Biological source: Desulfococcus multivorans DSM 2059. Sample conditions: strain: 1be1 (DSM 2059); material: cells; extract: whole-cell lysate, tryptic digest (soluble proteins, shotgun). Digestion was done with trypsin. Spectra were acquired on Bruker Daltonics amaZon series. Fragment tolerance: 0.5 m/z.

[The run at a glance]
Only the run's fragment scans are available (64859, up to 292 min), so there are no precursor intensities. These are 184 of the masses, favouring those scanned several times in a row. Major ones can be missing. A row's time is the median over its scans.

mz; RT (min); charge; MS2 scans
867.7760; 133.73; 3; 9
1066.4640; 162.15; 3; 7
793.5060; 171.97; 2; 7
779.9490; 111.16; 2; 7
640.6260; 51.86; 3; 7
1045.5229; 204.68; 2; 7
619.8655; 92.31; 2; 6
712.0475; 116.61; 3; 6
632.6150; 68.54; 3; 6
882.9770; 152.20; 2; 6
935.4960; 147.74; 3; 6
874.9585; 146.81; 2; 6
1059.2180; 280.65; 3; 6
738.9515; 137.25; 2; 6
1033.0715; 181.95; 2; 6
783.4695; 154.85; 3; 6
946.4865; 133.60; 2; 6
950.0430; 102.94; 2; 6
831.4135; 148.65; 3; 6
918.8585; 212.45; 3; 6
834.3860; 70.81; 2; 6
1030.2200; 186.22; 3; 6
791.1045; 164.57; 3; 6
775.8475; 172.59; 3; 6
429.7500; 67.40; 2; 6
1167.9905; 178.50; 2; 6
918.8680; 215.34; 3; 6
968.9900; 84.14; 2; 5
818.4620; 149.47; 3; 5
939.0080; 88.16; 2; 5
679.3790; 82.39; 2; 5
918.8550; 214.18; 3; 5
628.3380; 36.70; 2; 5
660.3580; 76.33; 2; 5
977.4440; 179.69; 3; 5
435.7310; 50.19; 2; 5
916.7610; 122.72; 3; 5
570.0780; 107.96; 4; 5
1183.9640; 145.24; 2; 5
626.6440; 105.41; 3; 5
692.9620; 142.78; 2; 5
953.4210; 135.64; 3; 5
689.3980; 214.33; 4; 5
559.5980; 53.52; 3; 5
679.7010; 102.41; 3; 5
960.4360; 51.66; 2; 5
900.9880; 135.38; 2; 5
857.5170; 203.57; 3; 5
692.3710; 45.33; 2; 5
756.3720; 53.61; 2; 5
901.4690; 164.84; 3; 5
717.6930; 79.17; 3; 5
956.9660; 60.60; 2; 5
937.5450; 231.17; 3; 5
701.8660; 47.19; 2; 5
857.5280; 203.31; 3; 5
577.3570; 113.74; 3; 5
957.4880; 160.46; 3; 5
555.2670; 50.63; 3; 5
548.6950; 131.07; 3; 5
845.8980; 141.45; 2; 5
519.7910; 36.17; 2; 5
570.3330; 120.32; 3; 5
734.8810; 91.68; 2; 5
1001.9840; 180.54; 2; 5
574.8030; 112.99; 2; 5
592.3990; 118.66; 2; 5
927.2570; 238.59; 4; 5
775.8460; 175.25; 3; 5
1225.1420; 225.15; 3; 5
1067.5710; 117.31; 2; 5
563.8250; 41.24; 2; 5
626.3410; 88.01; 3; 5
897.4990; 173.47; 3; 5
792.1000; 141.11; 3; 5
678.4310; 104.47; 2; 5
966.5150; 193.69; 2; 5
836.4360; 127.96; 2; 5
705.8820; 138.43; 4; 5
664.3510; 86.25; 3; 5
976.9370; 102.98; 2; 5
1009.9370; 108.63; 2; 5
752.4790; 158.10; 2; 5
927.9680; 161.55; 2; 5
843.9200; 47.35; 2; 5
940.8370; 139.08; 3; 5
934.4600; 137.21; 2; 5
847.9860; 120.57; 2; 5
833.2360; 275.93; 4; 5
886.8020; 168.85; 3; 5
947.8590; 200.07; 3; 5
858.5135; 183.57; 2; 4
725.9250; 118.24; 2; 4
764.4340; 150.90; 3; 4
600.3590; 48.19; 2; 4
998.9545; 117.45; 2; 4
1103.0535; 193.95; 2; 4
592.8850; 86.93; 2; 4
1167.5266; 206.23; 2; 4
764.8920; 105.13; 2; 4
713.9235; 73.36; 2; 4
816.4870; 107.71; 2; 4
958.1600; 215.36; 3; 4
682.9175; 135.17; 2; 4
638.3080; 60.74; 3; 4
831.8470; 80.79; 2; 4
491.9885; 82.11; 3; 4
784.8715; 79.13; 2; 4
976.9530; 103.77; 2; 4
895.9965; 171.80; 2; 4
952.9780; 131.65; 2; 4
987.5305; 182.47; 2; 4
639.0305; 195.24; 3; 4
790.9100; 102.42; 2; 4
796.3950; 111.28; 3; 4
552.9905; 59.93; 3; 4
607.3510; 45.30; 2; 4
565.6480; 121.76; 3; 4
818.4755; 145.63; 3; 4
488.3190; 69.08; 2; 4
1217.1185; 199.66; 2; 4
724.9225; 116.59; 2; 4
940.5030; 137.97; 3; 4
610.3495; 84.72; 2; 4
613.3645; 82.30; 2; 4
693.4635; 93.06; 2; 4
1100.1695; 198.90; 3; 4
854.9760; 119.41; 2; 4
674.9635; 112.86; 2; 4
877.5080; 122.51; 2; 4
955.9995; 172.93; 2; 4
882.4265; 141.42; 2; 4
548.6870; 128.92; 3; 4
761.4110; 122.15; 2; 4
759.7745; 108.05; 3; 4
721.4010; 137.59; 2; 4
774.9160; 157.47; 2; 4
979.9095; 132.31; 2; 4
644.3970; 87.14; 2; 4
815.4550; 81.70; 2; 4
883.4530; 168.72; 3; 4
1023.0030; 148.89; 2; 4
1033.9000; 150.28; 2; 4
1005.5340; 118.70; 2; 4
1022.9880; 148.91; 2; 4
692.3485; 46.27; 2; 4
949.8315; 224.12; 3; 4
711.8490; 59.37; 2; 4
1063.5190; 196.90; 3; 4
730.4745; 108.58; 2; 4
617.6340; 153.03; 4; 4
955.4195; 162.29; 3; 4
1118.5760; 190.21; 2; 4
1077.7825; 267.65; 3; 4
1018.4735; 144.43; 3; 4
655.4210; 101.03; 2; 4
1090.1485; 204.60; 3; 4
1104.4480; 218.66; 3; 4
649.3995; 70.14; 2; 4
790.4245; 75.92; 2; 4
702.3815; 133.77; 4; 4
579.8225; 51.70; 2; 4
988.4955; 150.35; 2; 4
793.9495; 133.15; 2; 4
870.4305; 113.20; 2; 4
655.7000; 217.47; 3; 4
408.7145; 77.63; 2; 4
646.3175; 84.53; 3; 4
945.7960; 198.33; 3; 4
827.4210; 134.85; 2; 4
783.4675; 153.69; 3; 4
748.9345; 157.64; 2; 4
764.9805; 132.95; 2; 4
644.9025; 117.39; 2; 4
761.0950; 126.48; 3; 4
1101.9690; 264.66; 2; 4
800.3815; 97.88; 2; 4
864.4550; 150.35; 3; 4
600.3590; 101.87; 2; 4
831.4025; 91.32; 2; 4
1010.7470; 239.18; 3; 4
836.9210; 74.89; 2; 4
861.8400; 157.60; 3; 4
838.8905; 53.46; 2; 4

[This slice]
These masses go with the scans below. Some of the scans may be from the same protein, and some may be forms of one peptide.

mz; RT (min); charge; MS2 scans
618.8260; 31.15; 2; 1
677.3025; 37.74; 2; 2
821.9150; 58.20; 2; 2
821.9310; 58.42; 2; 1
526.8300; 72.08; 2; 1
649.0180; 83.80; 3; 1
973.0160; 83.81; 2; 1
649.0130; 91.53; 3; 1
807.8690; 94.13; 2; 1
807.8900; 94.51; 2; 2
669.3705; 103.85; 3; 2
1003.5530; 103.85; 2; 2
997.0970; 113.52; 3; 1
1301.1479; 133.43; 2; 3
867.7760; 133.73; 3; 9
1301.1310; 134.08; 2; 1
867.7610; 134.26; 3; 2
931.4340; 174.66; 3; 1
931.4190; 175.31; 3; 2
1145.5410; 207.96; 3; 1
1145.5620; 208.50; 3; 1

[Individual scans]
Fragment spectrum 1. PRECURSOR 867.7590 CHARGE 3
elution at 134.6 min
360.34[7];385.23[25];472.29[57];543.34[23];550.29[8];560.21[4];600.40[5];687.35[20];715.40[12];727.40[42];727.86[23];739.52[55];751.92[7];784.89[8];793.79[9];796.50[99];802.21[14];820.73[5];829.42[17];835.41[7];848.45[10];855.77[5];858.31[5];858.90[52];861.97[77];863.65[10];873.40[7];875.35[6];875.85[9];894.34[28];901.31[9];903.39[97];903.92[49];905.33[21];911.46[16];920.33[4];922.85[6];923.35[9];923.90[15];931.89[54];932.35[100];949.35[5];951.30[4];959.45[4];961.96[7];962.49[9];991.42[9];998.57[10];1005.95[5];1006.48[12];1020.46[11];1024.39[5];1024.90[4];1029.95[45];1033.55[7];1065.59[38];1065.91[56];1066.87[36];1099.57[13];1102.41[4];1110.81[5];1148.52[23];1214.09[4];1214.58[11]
Peaks accounted for: b17 2+ at 932.35, y8 at 796.50, b16 2+ at 903.39, p-H2O 3+ at 861.97, y4 at 472.29, b20 2+ at 1065.91, y7 at 739.52, b15-H2O 2+ at 858.90, b19 2+ at 1029.95, y14 2+ at 727.40, y17 2+ or b16-H2O 2+ at 894.34, y3 at 385.23, b10 at 1148.52, y5 at 543.34, b14 2+ at 802.21, y11 at 1099.57, y10 at 998.57, b8 at 962.49, y11 2+ at 550.29, y15 2+ at 784.89, b9 at 1033.55, b13 2+ at 751.92, b23 2+ at 1214.09, y18 2+ at 959.45
Match: KPVTEEMFADPEQTMAGPVASPLR, probability 0.99

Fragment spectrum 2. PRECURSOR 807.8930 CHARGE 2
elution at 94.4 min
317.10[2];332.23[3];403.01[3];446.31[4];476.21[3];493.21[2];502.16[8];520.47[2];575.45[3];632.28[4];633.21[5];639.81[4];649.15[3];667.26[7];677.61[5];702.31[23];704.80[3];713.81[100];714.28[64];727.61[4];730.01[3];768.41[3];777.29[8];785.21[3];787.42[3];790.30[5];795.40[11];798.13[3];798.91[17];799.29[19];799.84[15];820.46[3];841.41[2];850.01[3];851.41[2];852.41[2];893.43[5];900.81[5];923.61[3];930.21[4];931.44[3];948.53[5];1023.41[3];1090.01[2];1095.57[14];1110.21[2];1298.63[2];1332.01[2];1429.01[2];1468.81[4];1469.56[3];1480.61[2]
Peaks accounted for: y13 2+ at 713.81, p-H2O 2+ at 798.91, y10 at 1095.57, b7 at 795.40, b6 at 667.26, y9 at 948.53, y6 at 632.28, y4 at 446.31, b14 at 1468.81, y8 at 820.46, b10-NH3 at 1023.41, b8 at 852.41, b12 at 1298.63
Match: TSPYAFQGMGEEGLK, probability 0.99

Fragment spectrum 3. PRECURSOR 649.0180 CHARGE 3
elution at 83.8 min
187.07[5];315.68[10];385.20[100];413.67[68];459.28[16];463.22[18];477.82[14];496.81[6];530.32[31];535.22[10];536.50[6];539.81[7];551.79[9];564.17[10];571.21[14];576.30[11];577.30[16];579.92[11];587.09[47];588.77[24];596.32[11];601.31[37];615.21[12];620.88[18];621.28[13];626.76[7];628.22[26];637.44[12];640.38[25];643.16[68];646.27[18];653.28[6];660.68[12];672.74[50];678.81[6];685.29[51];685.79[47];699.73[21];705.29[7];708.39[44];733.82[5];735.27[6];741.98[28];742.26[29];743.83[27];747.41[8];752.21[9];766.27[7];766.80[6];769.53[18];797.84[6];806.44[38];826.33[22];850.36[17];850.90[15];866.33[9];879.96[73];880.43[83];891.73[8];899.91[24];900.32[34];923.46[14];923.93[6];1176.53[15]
Peaks accounted for: y8 2+ at 385.20, y17 2+ at 880.43, y9 2+ at 413.67, p-H2O 3+ at 643.16, y14 2+ at 685.29, b13 2+ at 672.74, y17 3+ at 587.09, b14 2+ at 708.39, y16 2+ at 806.44, y6 at 601.31, b18 2+ at 900.32, y5 at 530.32, y15 2+ at 742.26, b15 2+ at 743.83, b11 2+ at 588.77, y9 at 826.33, b4 at 463.22, y8 at 769.53, y13 2+ at 620.88, b17 2+ at 850.36, y4 at 459.28, b11 at 1176.53, y18 2+ at 923.46, y10 2+ at 477.82, b12 2+ at 637.44, b11-H2O 2+ at 579.92, b5 at 576.30, y11 2+ at 535.22, y12 2+ at 564.17, b6 at 705.29, b2 at 187.07
Match: VSFEIENGDKGPAAANVVK, probability 0.99

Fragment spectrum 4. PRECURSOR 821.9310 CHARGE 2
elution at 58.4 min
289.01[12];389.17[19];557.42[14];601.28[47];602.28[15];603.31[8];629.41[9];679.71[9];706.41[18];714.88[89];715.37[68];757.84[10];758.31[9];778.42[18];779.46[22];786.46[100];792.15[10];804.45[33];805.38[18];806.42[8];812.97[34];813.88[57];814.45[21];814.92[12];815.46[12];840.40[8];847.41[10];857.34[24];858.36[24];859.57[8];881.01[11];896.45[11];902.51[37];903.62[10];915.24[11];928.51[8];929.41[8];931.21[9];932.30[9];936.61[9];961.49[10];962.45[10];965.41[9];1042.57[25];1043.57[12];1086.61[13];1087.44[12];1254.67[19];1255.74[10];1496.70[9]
Peaks accounted for: y7 at 786.46, y14 2+ at 714.88, p-NH3 2+ at 813.88, y5 at 601.28, p-H2O 2+ at 812.97, b11 at 1042.57, b9 at 857.34, b13 at 1254.67, y3 at 389.17, y5 13C at 602.28, b6 at 557.42, y10 at 1086.61, b11 13C at 1043.57, b10-H2O at 896.45, b13 13C at 1255.74, b15 at 1496.70, y13 2+ at 679.71, b9-NH3 at 840.40
Match: VDASALNADGKPDIEK, probability 0.90

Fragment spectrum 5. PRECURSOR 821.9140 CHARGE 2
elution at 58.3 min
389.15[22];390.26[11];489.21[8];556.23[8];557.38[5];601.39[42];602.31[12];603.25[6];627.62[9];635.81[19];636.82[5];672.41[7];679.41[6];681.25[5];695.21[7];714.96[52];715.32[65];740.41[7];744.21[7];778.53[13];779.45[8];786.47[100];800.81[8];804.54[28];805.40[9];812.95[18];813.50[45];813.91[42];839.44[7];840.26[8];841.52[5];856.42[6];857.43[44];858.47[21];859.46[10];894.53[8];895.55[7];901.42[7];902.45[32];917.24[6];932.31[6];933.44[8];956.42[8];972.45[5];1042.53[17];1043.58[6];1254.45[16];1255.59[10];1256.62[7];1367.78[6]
The same precursor as scan 4 and at about the same time. Recurring here: scan 4's b9, b11, y3, y5, y7, y13 2+ and y14 2+.
Peaks accounted for: y7 at 786.47, y14 2+ at 715.32, b9 at 857.43, y5 at 601.39, y3 at 389.15, b9 13C at 858.47, y12 2+ at 635.81, p-H2O 2+ at 812.95, b11 at 1042.53, y5 13C at 602.31, b9-H2O at 839.44, y8 at 901.42, b11 13C at 1043.58, y13 2+ at 679.41, b14 at 1367.78, y9 at 972.45
Match: VDASALNADGKPDIEK, probability 0.99

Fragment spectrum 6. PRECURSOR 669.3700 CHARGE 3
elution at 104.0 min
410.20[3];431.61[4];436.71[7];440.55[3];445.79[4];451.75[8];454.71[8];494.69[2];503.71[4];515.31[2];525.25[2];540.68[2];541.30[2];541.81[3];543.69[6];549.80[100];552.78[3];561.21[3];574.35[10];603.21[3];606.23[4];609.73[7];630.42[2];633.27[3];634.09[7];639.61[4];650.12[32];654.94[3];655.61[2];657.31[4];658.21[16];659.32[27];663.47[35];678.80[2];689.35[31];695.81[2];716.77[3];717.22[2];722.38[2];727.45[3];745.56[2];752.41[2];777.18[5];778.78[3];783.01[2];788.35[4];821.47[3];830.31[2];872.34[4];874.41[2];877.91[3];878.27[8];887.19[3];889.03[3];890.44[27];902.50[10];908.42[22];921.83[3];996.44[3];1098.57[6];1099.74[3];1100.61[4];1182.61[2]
Peaks accounted for: y11 2+ at 549.80, p-H2O 3+ at 663.47, y13 2+ at 650.12, y7 at 689.35, b8-H2O at 890.44, b12 2+ at 659.32, b8 at 908.42, y9 at 902.50, y6 at 574.35, b17-H2O 2+ or b17-NH3 2+ at 878.27, y9 2+ at 451.75, b11 2+ at 609.73, y11 at 1098.57, y8 at 788.35, b10 2+ at 552.78, y11 13C at 1099.74, b5-H2O at 633.27
Match: ETYKEGSIPVNVDGGLLSK, probability 0.99

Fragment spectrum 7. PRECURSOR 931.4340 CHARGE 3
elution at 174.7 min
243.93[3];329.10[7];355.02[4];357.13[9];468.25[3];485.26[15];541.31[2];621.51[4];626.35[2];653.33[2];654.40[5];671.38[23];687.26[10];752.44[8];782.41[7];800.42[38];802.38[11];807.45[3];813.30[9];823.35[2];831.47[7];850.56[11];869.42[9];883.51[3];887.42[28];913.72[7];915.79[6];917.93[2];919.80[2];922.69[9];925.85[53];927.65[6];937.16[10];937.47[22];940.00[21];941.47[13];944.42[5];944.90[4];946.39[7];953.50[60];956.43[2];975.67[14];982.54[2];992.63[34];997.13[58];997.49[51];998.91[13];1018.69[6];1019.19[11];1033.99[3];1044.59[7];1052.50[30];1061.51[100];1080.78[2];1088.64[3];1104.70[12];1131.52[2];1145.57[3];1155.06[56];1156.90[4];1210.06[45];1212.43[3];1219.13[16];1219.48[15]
Peaks accounted for: y19 2+ at 1061.51, y17 2+ at 953.50, y18 2+ at 997.13, p-H2O 3+ at 925.85, b7 at 800.42, y19-H2O 2+ at 1052.50, b8 at 887.42, b6 at 671.38, b5 at 485.26, b22 2+ at 1219.48, y22 3+ at 850.56, y12 2+ at 687.26, b4 at 357.13, b8-H2O at 869.42, y13 2+ at 752.44, b7-H2O at 782.41, y15 2+ at 831.47, b6-NH3 at 654.40, y11 2+ at 621.51, y3 at 355.02, b5-NH3 at 468.25, b6-H2O at 653.33, b10 at 1131.52
Match: GADIQWESPFGTMMPAYYALHAQAH, probability 0.99

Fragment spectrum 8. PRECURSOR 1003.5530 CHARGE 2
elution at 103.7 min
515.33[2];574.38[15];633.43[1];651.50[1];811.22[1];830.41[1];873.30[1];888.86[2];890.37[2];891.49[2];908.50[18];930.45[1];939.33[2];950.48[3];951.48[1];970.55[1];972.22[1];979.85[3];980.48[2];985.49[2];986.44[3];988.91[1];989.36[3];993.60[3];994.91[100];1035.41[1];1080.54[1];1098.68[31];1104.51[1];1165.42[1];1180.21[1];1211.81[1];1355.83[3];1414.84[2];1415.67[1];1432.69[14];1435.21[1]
The same neutral mass as scan 6, at another charge and at about the same time. Recurring here: that scan's b8, y6 and y11.
Peaks accounted for: p-H2O 2+ at 994.91, y11 at 1098.68, b8 at 908.50, y6 at 574.38, b13 at 1432.69, y14 at 1355.83, b8-H2O at 890.37, y18 2+ at 939.33, b13-H2O at 1414.84
Match: ETYKEGSIPVNVDGGLLSK, probability 0.99

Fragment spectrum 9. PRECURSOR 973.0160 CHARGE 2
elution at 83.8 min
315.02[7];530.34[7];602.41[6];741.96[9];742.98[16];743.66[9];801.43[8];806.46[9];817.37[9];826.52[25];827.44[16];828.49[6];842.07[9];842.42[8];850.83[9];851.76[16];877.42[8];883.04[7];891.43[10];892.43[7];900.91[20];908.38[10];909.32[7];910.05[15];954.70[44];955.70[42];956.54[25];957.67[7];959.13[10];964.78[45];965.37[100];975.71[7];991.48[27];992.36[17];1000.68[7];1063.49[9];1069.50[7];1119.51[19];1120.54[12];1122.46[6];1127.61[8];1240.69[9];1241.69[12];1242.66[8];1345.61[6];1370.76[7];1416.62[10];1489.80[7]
Same neutral mass as scan 3, in a different charge state and at about the same time. Shared peaks include that scan's y5, y9, y15 2+ and y16 2+.
Peaks accounted for: y10 at 954.70, b9 at 991.48, y9 at 826.52, b10 at 1119.51, b9 13C at 992.36, y9 13C at 827.44, b10 13C at 1120.54, y16 2+ at 806.46, y13 at 1240.69, y15 2+ at 741.96, b7-H2O at 801.43, y5 at 530.34, y11 at 1069.50
Match: VSFEIENGDKGPAAANVVK, probability 0.99

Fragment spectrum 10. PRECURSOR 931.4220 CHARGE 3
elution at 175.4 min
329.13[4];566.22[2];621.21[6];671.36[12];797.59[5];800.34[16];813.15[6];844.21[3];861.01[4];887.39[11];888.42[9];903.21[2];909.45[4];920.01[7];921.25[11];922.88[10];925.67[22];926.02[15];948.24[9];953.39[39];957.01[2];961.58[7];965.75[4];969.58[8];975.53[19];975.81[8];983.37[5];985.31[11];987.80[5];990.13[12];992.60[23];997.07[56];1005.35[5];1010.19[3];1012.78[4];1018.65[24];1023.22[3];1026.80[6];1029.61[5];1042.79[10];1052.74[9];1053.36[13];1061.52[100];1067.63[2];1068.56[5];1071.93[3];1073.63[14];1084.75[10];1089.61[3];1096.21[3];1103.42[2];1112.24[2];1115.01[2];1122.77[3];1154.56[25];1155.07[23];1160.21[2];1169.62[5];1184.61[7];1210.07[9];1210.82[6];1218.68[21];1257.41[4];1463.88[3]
Same precursor as scan 7. Recurring here: that scan's b6, b7, b8, y17 2+, y18 2+ and y19 2+.
Peaks accounted for: y19 2+ at 1061.52, y18 2+ at 997.07, y17 2+ at 953.39, y20 2+ at 1154.56, p-H2O 3+ at 925.67, y21 2+ at 1218.68, b7 at 800.34, y9 at 1073.63, b6 at 671.36, b8 at 887.39, y19-H2O 2+ at 1052.74
Match: GADIQWESPFGTMMPAYYALHAQAH, probability 0.90

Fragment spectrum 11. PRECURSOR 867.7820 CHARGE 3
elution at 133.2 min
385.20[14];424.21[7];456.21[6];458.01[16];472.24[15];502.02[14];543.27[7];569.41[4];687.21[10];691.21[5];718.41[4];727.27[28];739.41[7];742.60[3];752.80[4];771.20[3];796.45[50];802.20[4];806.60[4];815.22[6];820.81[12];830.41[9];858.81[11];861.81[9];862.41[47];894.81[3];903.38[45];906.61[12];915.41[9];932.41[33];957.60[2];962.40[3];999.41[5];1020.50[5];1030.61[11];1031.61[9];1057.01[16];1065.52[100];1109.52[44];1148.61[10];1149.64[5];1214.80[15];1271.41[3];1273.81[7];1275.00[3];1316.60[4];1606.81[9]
Same precursor as scan 1. Shared peaks include that scan's b17 2+, b20 2+, y3, y4, y5, y7, y8 and y14 2+.
Peaks accounted for: b20 2+ at 1065.52, y8 at 796.45, b16 2+ at 903.38, b17 2+ at 932.41, y14 2+ at 727.27, y4 at 472.24, y3 at 385.20, y16 2+ at 820.81, b15-H2O 2+ at 858.81, b22-H2O 2+ or b10 at 1148.61, p-H2O 3+ at 861.81, y7 at 739.41, y5 at 543.27, b7 at 815.22, y14-H2O 2+ at 718.41, b14 2+ at 802.20, b8 at 962.40
Match: KPVTEEMFADPEQTMAGPVASPLR, probability 0.90

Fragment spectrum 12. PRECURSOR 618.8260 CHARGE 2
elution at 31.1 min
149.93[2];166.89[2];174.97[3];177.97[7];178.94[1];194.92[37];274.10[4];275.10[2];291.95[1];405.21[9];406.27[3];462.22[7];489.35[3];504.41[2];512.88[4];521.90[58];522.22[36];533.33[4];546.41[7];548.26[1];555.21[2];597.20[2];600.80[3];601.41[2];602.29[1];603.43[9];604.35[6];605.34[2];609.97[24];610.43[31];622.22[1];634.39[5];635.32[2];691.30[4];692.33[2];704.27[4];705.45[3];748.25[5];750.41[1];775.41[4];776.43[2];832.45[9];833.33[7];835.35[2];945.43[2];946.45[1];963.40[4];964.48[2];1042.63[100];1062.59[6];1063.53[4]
Peaks accounted for: y11 at 1042.63, y11 2+ at 521.90, b2 at 194.92, p-H2O 2+ at 609.97, y6 at 603.43, b4 at 405.21, y9 at 832.45, b5 at 462.22, y5 at 546.41, b12 at 1062.59, b9 at 748.25, b7 at 634.39, b12 13C at 1063.53, b11 at 963.40, b6 at 533.33, y8 at 775.41, y7 at 704.27, b8 at 691.30, y1 at 174.97, b4 13C at 406.27, y4 at 489.35, b7 13C at 635.32, b11 13C at 964.48, b10 at 835.35, b8 13C at 692.33, y8 13C at 776.43
Match: GHPIGATGGSQVR, probability 0.99

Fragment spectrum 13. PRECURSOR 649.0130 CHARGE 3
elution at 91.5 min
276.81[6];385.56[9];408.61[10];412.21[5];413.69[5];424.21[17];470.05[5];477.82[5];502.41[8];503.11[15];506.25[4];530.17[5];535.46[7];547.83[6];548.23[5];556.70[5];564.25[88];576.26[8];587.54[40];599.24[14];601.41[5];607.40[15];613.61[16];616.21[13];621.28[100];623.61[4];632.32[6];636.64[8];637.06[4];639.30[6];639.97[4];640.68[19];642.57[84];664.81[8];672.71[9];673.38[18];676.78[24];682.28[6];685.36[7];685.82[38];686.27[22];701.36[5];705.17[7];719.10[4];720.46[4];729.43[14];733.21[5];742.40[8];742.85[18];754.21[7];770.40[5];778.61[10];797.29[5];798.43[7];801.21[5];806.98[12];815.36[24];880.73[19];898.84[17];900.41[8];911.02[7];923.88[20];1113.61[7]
The same precursor as scan 3, but 8 min later. Recurring here: scan 3's y6, y8 2+, y9 2+, y10 2+, y11 2+, y12 2+, y13 2+ and y18 2+.
Peaks accounted for: y13 2+ at 621.28, y12 2+ at 564.25, y14 2+ at 685.82, y18 2+ at 923.88, y18 3+ at 616.21, y8 2+ at 385.56, b5 at 576.26, y11 2+ at 535.46, y9 2+ at 413.69, y10 2+ at 477.82, y6 at 601.41
Match: VSFEIENGDKGPAAANVVK, probability 0.99

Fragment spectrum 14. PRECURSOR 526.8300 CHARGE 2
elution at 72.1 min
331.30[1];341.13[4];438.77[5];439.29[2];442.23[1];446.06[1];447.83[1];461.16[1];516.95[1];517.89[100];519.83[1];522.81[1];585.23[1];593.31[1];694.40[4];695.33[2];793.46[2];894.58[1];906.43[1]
Peaks accounted for: no ion series assigned
Match: unassigned

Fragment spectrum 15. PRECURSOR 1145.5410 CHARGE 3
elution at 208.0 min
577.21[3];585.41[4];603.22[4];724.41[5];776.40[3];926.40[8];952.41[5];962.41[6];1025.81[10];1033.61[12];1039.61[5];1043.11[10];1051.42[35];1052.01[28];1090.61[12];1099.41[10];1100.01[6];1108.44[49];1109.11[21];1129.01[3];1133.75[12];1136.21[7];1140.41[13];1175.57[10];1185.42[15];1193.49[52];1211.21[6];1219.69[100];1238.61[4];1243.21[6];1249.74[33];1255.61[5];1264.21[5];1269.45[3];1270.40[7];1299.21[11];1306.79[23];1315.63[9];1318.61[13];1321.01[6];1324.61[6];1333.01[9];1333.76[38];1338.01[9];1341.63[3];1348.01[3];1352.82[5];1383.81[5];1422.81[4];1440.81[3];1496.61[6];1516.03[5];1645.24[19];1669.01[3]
Peaks accounted for: b12 at 1219.69, y22 2+ at 1193.49, y20 2+ at 1108.44, b13 at 1333.76, y19 2+ at 1051.42, y23 2+ at 1249.74, b31 2+ at 1645.24, y11 at 1140.41, b13-H2O at 1315.63, y9 at 926.40, b18 2+ at 952.41, y10 at 1039.61, y12 at 1269.45
Match: SPAGIFAEYLGLNPQPTFYVETLC[+57.0215]SSSSTGLK, probability 0.90

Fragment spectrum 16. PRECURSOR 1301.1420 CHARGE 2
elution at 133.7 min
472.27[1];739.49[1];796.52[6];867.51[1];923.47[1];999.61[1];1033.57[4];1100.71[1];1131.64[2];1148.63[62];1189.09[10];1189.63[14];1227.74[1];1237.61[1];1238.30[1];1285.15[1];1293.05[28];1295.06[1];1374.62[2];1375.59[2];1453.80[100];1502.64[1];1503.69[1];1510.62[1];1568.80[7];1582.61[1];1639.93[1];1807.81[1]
Same neutral mass as scan 1, in a different charge state. Recurring here: scan 1's b9, b10, y7 and y8.
Peaks accounted for: y14 at 1453.80, b10 at 1148.63, p-NH3 2+ at 1293.05, y15 at 1568.80, y8 at 796.52, b9 at 1033.57, b12 13C at 1375.59, b12 at 1374.62, y9 at 867.51, y7 at 739.49
Match: KPVTEEMFADPEQTMAGPVASPLR, probability 0.90

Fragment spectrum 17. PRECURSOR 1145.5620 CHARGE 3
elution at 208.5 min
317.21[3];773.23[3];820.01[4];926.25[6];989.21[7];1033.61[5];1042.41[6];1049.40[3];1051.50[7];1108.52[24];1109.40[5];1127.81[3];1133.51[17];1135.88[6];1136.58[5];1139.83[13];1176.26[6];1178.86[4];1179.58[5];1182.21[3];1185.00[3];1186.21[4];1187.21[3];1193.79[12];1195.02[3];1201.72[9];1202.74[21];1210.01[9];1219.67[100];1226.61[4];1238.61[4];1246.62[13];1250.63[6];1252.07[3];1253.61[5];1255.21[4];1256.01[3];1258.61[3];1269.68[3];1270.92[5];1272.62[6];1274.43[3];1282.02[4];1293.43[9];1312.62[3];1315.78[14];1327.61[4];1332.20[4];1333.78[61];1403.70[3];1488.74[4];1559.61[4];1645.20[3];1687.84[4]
Same precursor as scan 15. The peaks in common include that scan's b12, b13, y9, y12, y19 2+, y20 2+ and y22 2+.
Peaks accounted for: b12 at 1219.67, b13 at 1333.78, y20 2+ at 1108.52, b13-H2O at 1315.78, b23-H2O 2+ or b23-NH3 2+ at 1246.62, p-H2O 3+ at 1139.83, y22 2+ at 1193.79, b12-H2O at 1201.72, y19 2+ at 1051.50, y9 at 926.25, b23 2+ at 1255.21, b10 at 1049.40, y3 at 317.21, b8 at 773.23, y12 at 1269.68
Match: SPAGIFAEYLGLNPQPTFYVETLC[+57.0215]SSSSTGLK, probability 0.60 / another sequence or form, probability 0.40

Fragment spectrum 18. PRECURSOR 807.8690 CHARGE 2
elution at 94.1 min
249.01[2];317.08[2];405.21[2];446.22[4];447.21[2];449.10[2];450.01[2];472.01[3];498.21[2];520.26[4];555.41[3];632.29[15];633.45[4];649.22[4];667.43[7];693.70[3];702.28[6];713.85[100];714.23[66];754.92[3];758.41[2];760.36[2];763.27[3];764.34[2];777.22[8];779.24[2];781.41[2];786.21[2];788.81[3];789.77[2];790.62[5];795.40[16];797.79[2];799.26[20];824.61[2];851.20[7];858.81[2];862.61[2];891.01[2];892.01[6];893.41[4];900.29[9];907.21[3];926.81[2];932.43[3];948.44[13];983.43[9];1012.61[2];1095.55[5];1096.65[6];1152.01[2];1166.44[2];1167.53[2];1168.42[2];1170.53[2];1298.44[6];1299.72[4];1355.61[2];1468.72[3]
The same precursor as scan 2 and at about the same time. Shared peaks include that scan's b7, b12, b14, y4, y6, y9, y10 and y13 2+.
Peaks accounted for: y13 2+ at 713.85, b7 at 795.40, y6 at 632.29, y9 at 948.44, b9 at 983.43, b7-H2O at 777.22, b6 at 667.43, b12 at 1298.44, y10 at 1095.55, b5 at 520.26, y4 at 446.22, y6 13C at 633.45, b6-H2O at 649.22, b14 at 1468.72, y7 at 763.27, y3 at 317.08, y11 at 1166.44, b4 at 449.10, b13 at 1355.61
Match: TSPYAFQGMGEEGLK, probability 0.99

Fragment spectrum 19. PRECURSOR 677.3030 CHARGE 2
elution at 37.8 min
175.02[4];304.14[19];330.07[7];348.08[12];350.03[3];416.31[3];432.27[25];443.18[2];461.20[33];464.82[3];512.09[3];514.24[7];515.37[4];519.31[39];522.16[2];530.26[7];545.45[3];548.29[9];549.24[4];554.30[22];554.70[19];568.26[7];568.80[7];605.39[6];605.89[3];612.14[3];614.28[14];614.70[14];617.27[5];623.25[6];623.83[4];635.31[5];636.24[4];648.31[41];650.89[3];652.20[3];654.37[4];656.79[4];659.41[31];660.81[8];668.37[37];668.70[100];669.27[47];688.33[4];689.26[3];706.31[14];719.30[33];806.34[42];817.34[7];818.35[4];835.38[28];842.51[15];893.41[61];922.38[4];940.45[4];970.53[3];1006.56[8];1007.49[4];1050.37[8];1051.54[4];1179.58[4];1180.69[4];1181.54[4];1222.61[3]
Peaks accounted for: p-H2O 2+ at 668.70, y8 at 893.41, p-NH3 2+ at 669.27, y7 at 806.34, y5 at 648.31, y4 at 519.31, y6 at 719.30, b4 at 461.20, b8 at 835.38, y3 at 432.27, y2 at 304.14, b7 at 706.31, b3 at 348.08, b5 at 548.29, b10 at 1050.37, y9 at 1006.56, b3-H2O at 330.07, b5-H2O at 530.26, y10 2+ at 568.26, b8-H2O at 817.34, b6 at 635.31, b6-H2O at 617.27, b8-H2O 13C at 818.35, b11 at 1179.58, y9 13C at 1007.49, b7-H2O at 688.33, b10 13C at 1051.54, b9 at 922.38, y1 at 175.02, b5 13C at 549.24, b11 13C at 1180.69, y11 at 1222.61, b4-H2O at 443.18
Match: MSEISSAESQER, probability 0.99

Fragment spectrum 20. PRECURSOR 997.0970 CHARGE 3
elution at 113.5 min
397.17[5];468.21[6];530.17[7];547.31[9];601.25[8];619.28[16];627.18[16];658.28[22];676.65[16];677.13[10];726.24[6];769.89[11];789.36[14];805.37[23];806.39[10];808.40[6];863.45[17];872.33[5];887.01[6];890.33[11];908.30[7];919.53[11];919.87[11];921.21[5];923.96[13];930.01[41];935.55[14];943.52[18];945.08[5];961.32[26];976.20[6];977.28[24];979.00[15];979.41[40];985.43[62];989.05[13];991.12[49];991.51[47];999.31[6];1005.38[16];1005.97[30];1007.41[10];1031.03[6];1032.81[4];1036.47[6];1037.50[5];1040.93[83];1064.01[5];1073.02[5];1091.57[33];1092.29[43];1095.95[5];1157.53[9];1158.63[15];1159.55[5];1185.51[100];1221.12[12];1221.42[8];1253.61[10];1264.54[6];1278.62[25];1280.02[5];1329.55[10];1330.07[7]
Peaks accounted for: y22 2+ at 1185.51, y19 2+ at 1040.93, p-H2O 3+ at 991.12, b10 at 979.41, y20 2+ at 1091.57, b10-H2O at 961.32, y24 2+ at 1278.62, y17 2+ at 977.28, y14 2+ at 805.37, b7-H2O at 658.28, y18 2+ at 1005.38, b6 at 619.28, y7 at 935.55, b8-H2O at 789.36, y23 2+ at 1221.12, b9-H2O at 890.33, y16 2+ at 919.53, y25 2+ at 1329.55, y10 at 1253.61, y11 2+ at 677.13, y9 2+ at 547.31, y21 2+ at 1157.53, b6-H2O at 601.25, b9 at 908.30, b5-H2O at 530.17, y7 2+ at 468.21, b13 at 1264.54, b11 at 1036.47
Match: EAMTDAGMTAGDIDASVVC[+57.0215]SAPEYDKQR picked at isotope +1, probability 0.90

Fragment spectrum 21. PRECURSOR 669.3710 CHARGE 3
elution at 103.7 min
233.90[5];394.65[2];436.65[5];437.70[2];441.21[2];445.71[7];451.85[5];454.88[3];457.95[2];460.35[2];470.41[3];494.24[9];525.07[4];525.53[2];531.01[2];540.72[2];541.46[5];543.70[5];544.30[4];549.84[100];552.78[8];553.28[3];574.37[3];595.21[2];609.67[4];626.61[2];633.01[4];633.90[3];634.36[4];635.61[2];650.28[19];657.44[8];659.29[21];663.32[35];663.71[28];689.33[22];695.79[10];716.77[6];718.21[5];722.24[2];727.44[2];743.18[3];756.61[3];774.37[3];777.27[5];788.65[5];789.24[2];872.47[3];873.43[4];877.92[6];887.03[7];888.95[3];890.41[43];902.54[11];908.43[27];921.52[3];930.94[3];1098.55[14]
The same neutral mass as scan 8, in a different charge state and at about the same time. The peaks in common include scan 8's b8, y6 and y11.
Peaks accounted for: y11 2+ at 549.84, b8-H2O at 890.41, p-H2O 3+ at 663.32, b8 at 908.43, y7 at 689.33, b12 2+ at 659.29, y13 2+ or b12-H2O 2+ at 650.28, y11 at 1098.55, y9 at 902.54, b9-H2O 2+ or a4 at 494.24, b10 2+ at 552.78, b17 2+ at 887.03, y9 2+ at 451.85, y6 at 574.37, y4 at 460.35
Match: ETYKEGSIPVNVDGGLLSK, probability 0.99

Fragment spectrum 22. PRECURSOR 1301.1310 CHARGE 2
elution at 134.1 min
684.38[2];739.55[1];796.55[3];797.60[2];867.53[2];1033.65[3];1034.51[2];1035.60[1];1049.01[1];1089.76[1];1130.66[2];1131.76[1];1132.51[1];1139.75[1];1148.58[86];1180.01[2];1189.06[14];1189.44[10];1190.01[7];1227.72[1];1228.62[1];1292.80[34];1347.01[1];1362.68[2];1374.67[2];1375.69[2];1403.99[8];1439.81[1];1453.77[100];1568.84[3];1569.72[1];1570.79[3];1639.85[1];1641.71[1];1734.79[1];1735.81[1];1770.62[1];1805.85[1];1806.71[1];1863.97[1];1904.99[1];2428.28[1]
The same neutral mass as scan 1, in a different charge state and at about the same time. The peaks in common include scan 1's b9, b10, y7 and y8.
Peaks accounted for: y14 at 1453.77, b10 at 1148.58, y22 2+ at 1189.06, y8 at 796.55, b9 at 1033.65, y15 at 1568.84, b9 13C at 1034.51, y9 at 867.53, b12 at 1374.67, y8 13C at 797.60, b6 at 684.38, b12 13C at 1375.69, y15 13C at 1569.72, b11-NH3 at 1228.62, b16 13C at 1806.71, b15 at 1734.79, b15 13C at 1735.81, y7 at 739.55, b16 at 1805.85
Match: KPVTEEMFADPEQTMAGPVASPLR, probability 0.90

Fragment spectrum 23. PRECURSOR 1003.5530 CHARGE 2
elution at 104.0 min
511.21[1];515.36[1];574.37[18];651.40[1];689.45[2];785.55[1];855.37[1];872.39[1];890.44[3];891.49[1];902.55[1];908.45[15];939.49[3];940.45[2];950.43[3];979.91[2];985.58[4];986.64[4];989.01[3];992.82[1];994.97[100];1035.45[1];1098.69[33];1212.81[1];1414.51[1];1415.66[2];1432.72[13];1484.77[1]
The same precursor as scan 8 and at about the same time. Recurring here: scan 8's b8, b13, y6, y11 and y18 2+.
Peaks accounted for: p-H2O 2+ at 994.97, y11 at 1098.69, y6 at 574.37, b8 at 908.45, b13 at 1432.72, b8-H2O at 890.44, y18 2+ at 939.49, y7 at 689.45
Match: ETYKEGSIPVNVDGGLLSK, probability 0.90

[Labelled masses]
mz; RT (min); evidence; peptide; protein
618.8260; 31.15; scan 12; GHPIGATGGSQVR; propanoyl-CoA C-acyltransferase (S7VE61)
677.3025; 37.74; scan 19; MSEISSAESQER; propanoyl-CoA C-acyltransferase (S7VE61)
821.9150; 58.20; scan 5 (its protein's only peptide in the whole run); VDASALNADGKPDIEK; Flavin reductase domain protein FMN-binding protein (S7UPA0) (rests on one peptide)
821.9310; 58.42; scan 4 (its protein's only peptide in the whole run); VDASALNADGKPDIEK; Flavin reductase domain protein FMN-binding protein (S7UPA0) (rests on one peptide)
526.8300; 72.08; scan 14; unassigned; -
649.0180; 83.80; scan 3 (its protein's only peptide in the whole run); VSFEIENGDKGPAAANVVK; Cold-shock DNA-binding domain protein (S7TP58) (rests on one peptide)
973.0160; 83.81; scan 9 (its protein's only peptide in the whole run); VSFEIENGDKGPAAANVVK; Cold-shock DNA-binding domain protein (S7TP58) (rests on one peptide)
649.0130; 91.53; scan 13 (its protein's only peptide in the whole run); VSFEIENGDKGPAAANVVK; Cold-shock DNA-binding domain protein (S7TP58) (rests on one peptide)
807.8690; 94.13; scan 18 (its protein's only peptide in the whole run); TSPYAFQGMGEEGLK; Phospho-2-dehydro-3-deoxyheptonate aldolase (S7V4L9) (rests on one peptide)
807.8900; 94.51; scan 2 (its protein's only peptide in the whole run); TSPYAFQGMGEEGLK; Phospho-2-dehydro-3-deoxyheptonate aldolase (S7V4L9) (rests on one peptide)
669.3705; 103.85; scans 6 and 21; ETYKEGSIPVNVDGGLLSK; propanoyl-CoA C-acyltransferase (S7VE61)
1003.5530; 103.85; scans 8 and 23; ETYKEGSIPVNVDGGLLSK; propanoyl-CoA C-acyltransferase (S7VE61)
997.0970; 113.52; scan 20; EAMTDAGMTAGDIDASVVC[+57.0215]SAPEYDKQR picked at isotope +1; propanoyl-CoA C-acyltransferase (S7VE61)
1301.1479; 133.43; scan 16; KPVTEEMFADPEQTMAGPVASPLR; propanoyl-CoA C-acyltransferase (S7VE61)
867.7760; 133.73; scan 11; KPVTEEMFADPEQTMAGPVASPLR; propanoyl-CoA C-acyltransferase (S7VE61)
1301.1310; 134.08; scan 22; KPVTEEMFADPEQTMAGPVASPLR; propanoyl-CoA C-acyltransferase (S7VE61)
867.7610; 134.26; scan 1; KPVTEEMFADPEQTMAGPVASPLR; propanoyl-CoA C-acyltransferase (S7VE61)
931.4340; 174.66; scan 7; GADIQWESPFGTMMPAYYALHAQAH; propanoyl-CoA C-acyltransferase (S7VE61)
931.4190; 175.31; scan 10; GADIQWESPFGTMMPAYYALHAQAH; propanoyl-CoA C-acyltransferase (S7VE61)
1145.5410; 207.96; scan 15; SPAGIFAEYLGLNPQPTFYVETLC[+57.0215]SSSSTGLK; propanoyl-CoA C-acyltransferase (S7VE61)
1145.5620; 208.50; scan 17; SPAGIFAEYLGLNPQPTFYVETLC[+57.0215]SSSSTGLK (uncertain); propanoyl-CoA C-acyltransferase (S7VE61), if the peptide is right

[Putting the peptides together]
- Scans 1, 6, 7, 8, 10, 11, 12, 15, 16, 19, 20, 21, 22 and 23: 7 peptides of propanoyl-CoA C-acyltransferase (dsmv_3735, S7VE61). These scans cover residues 32-91, 113-124, 128-152, 184-207 and 317-348 of its 388 residues. Scan 17 may belong here too.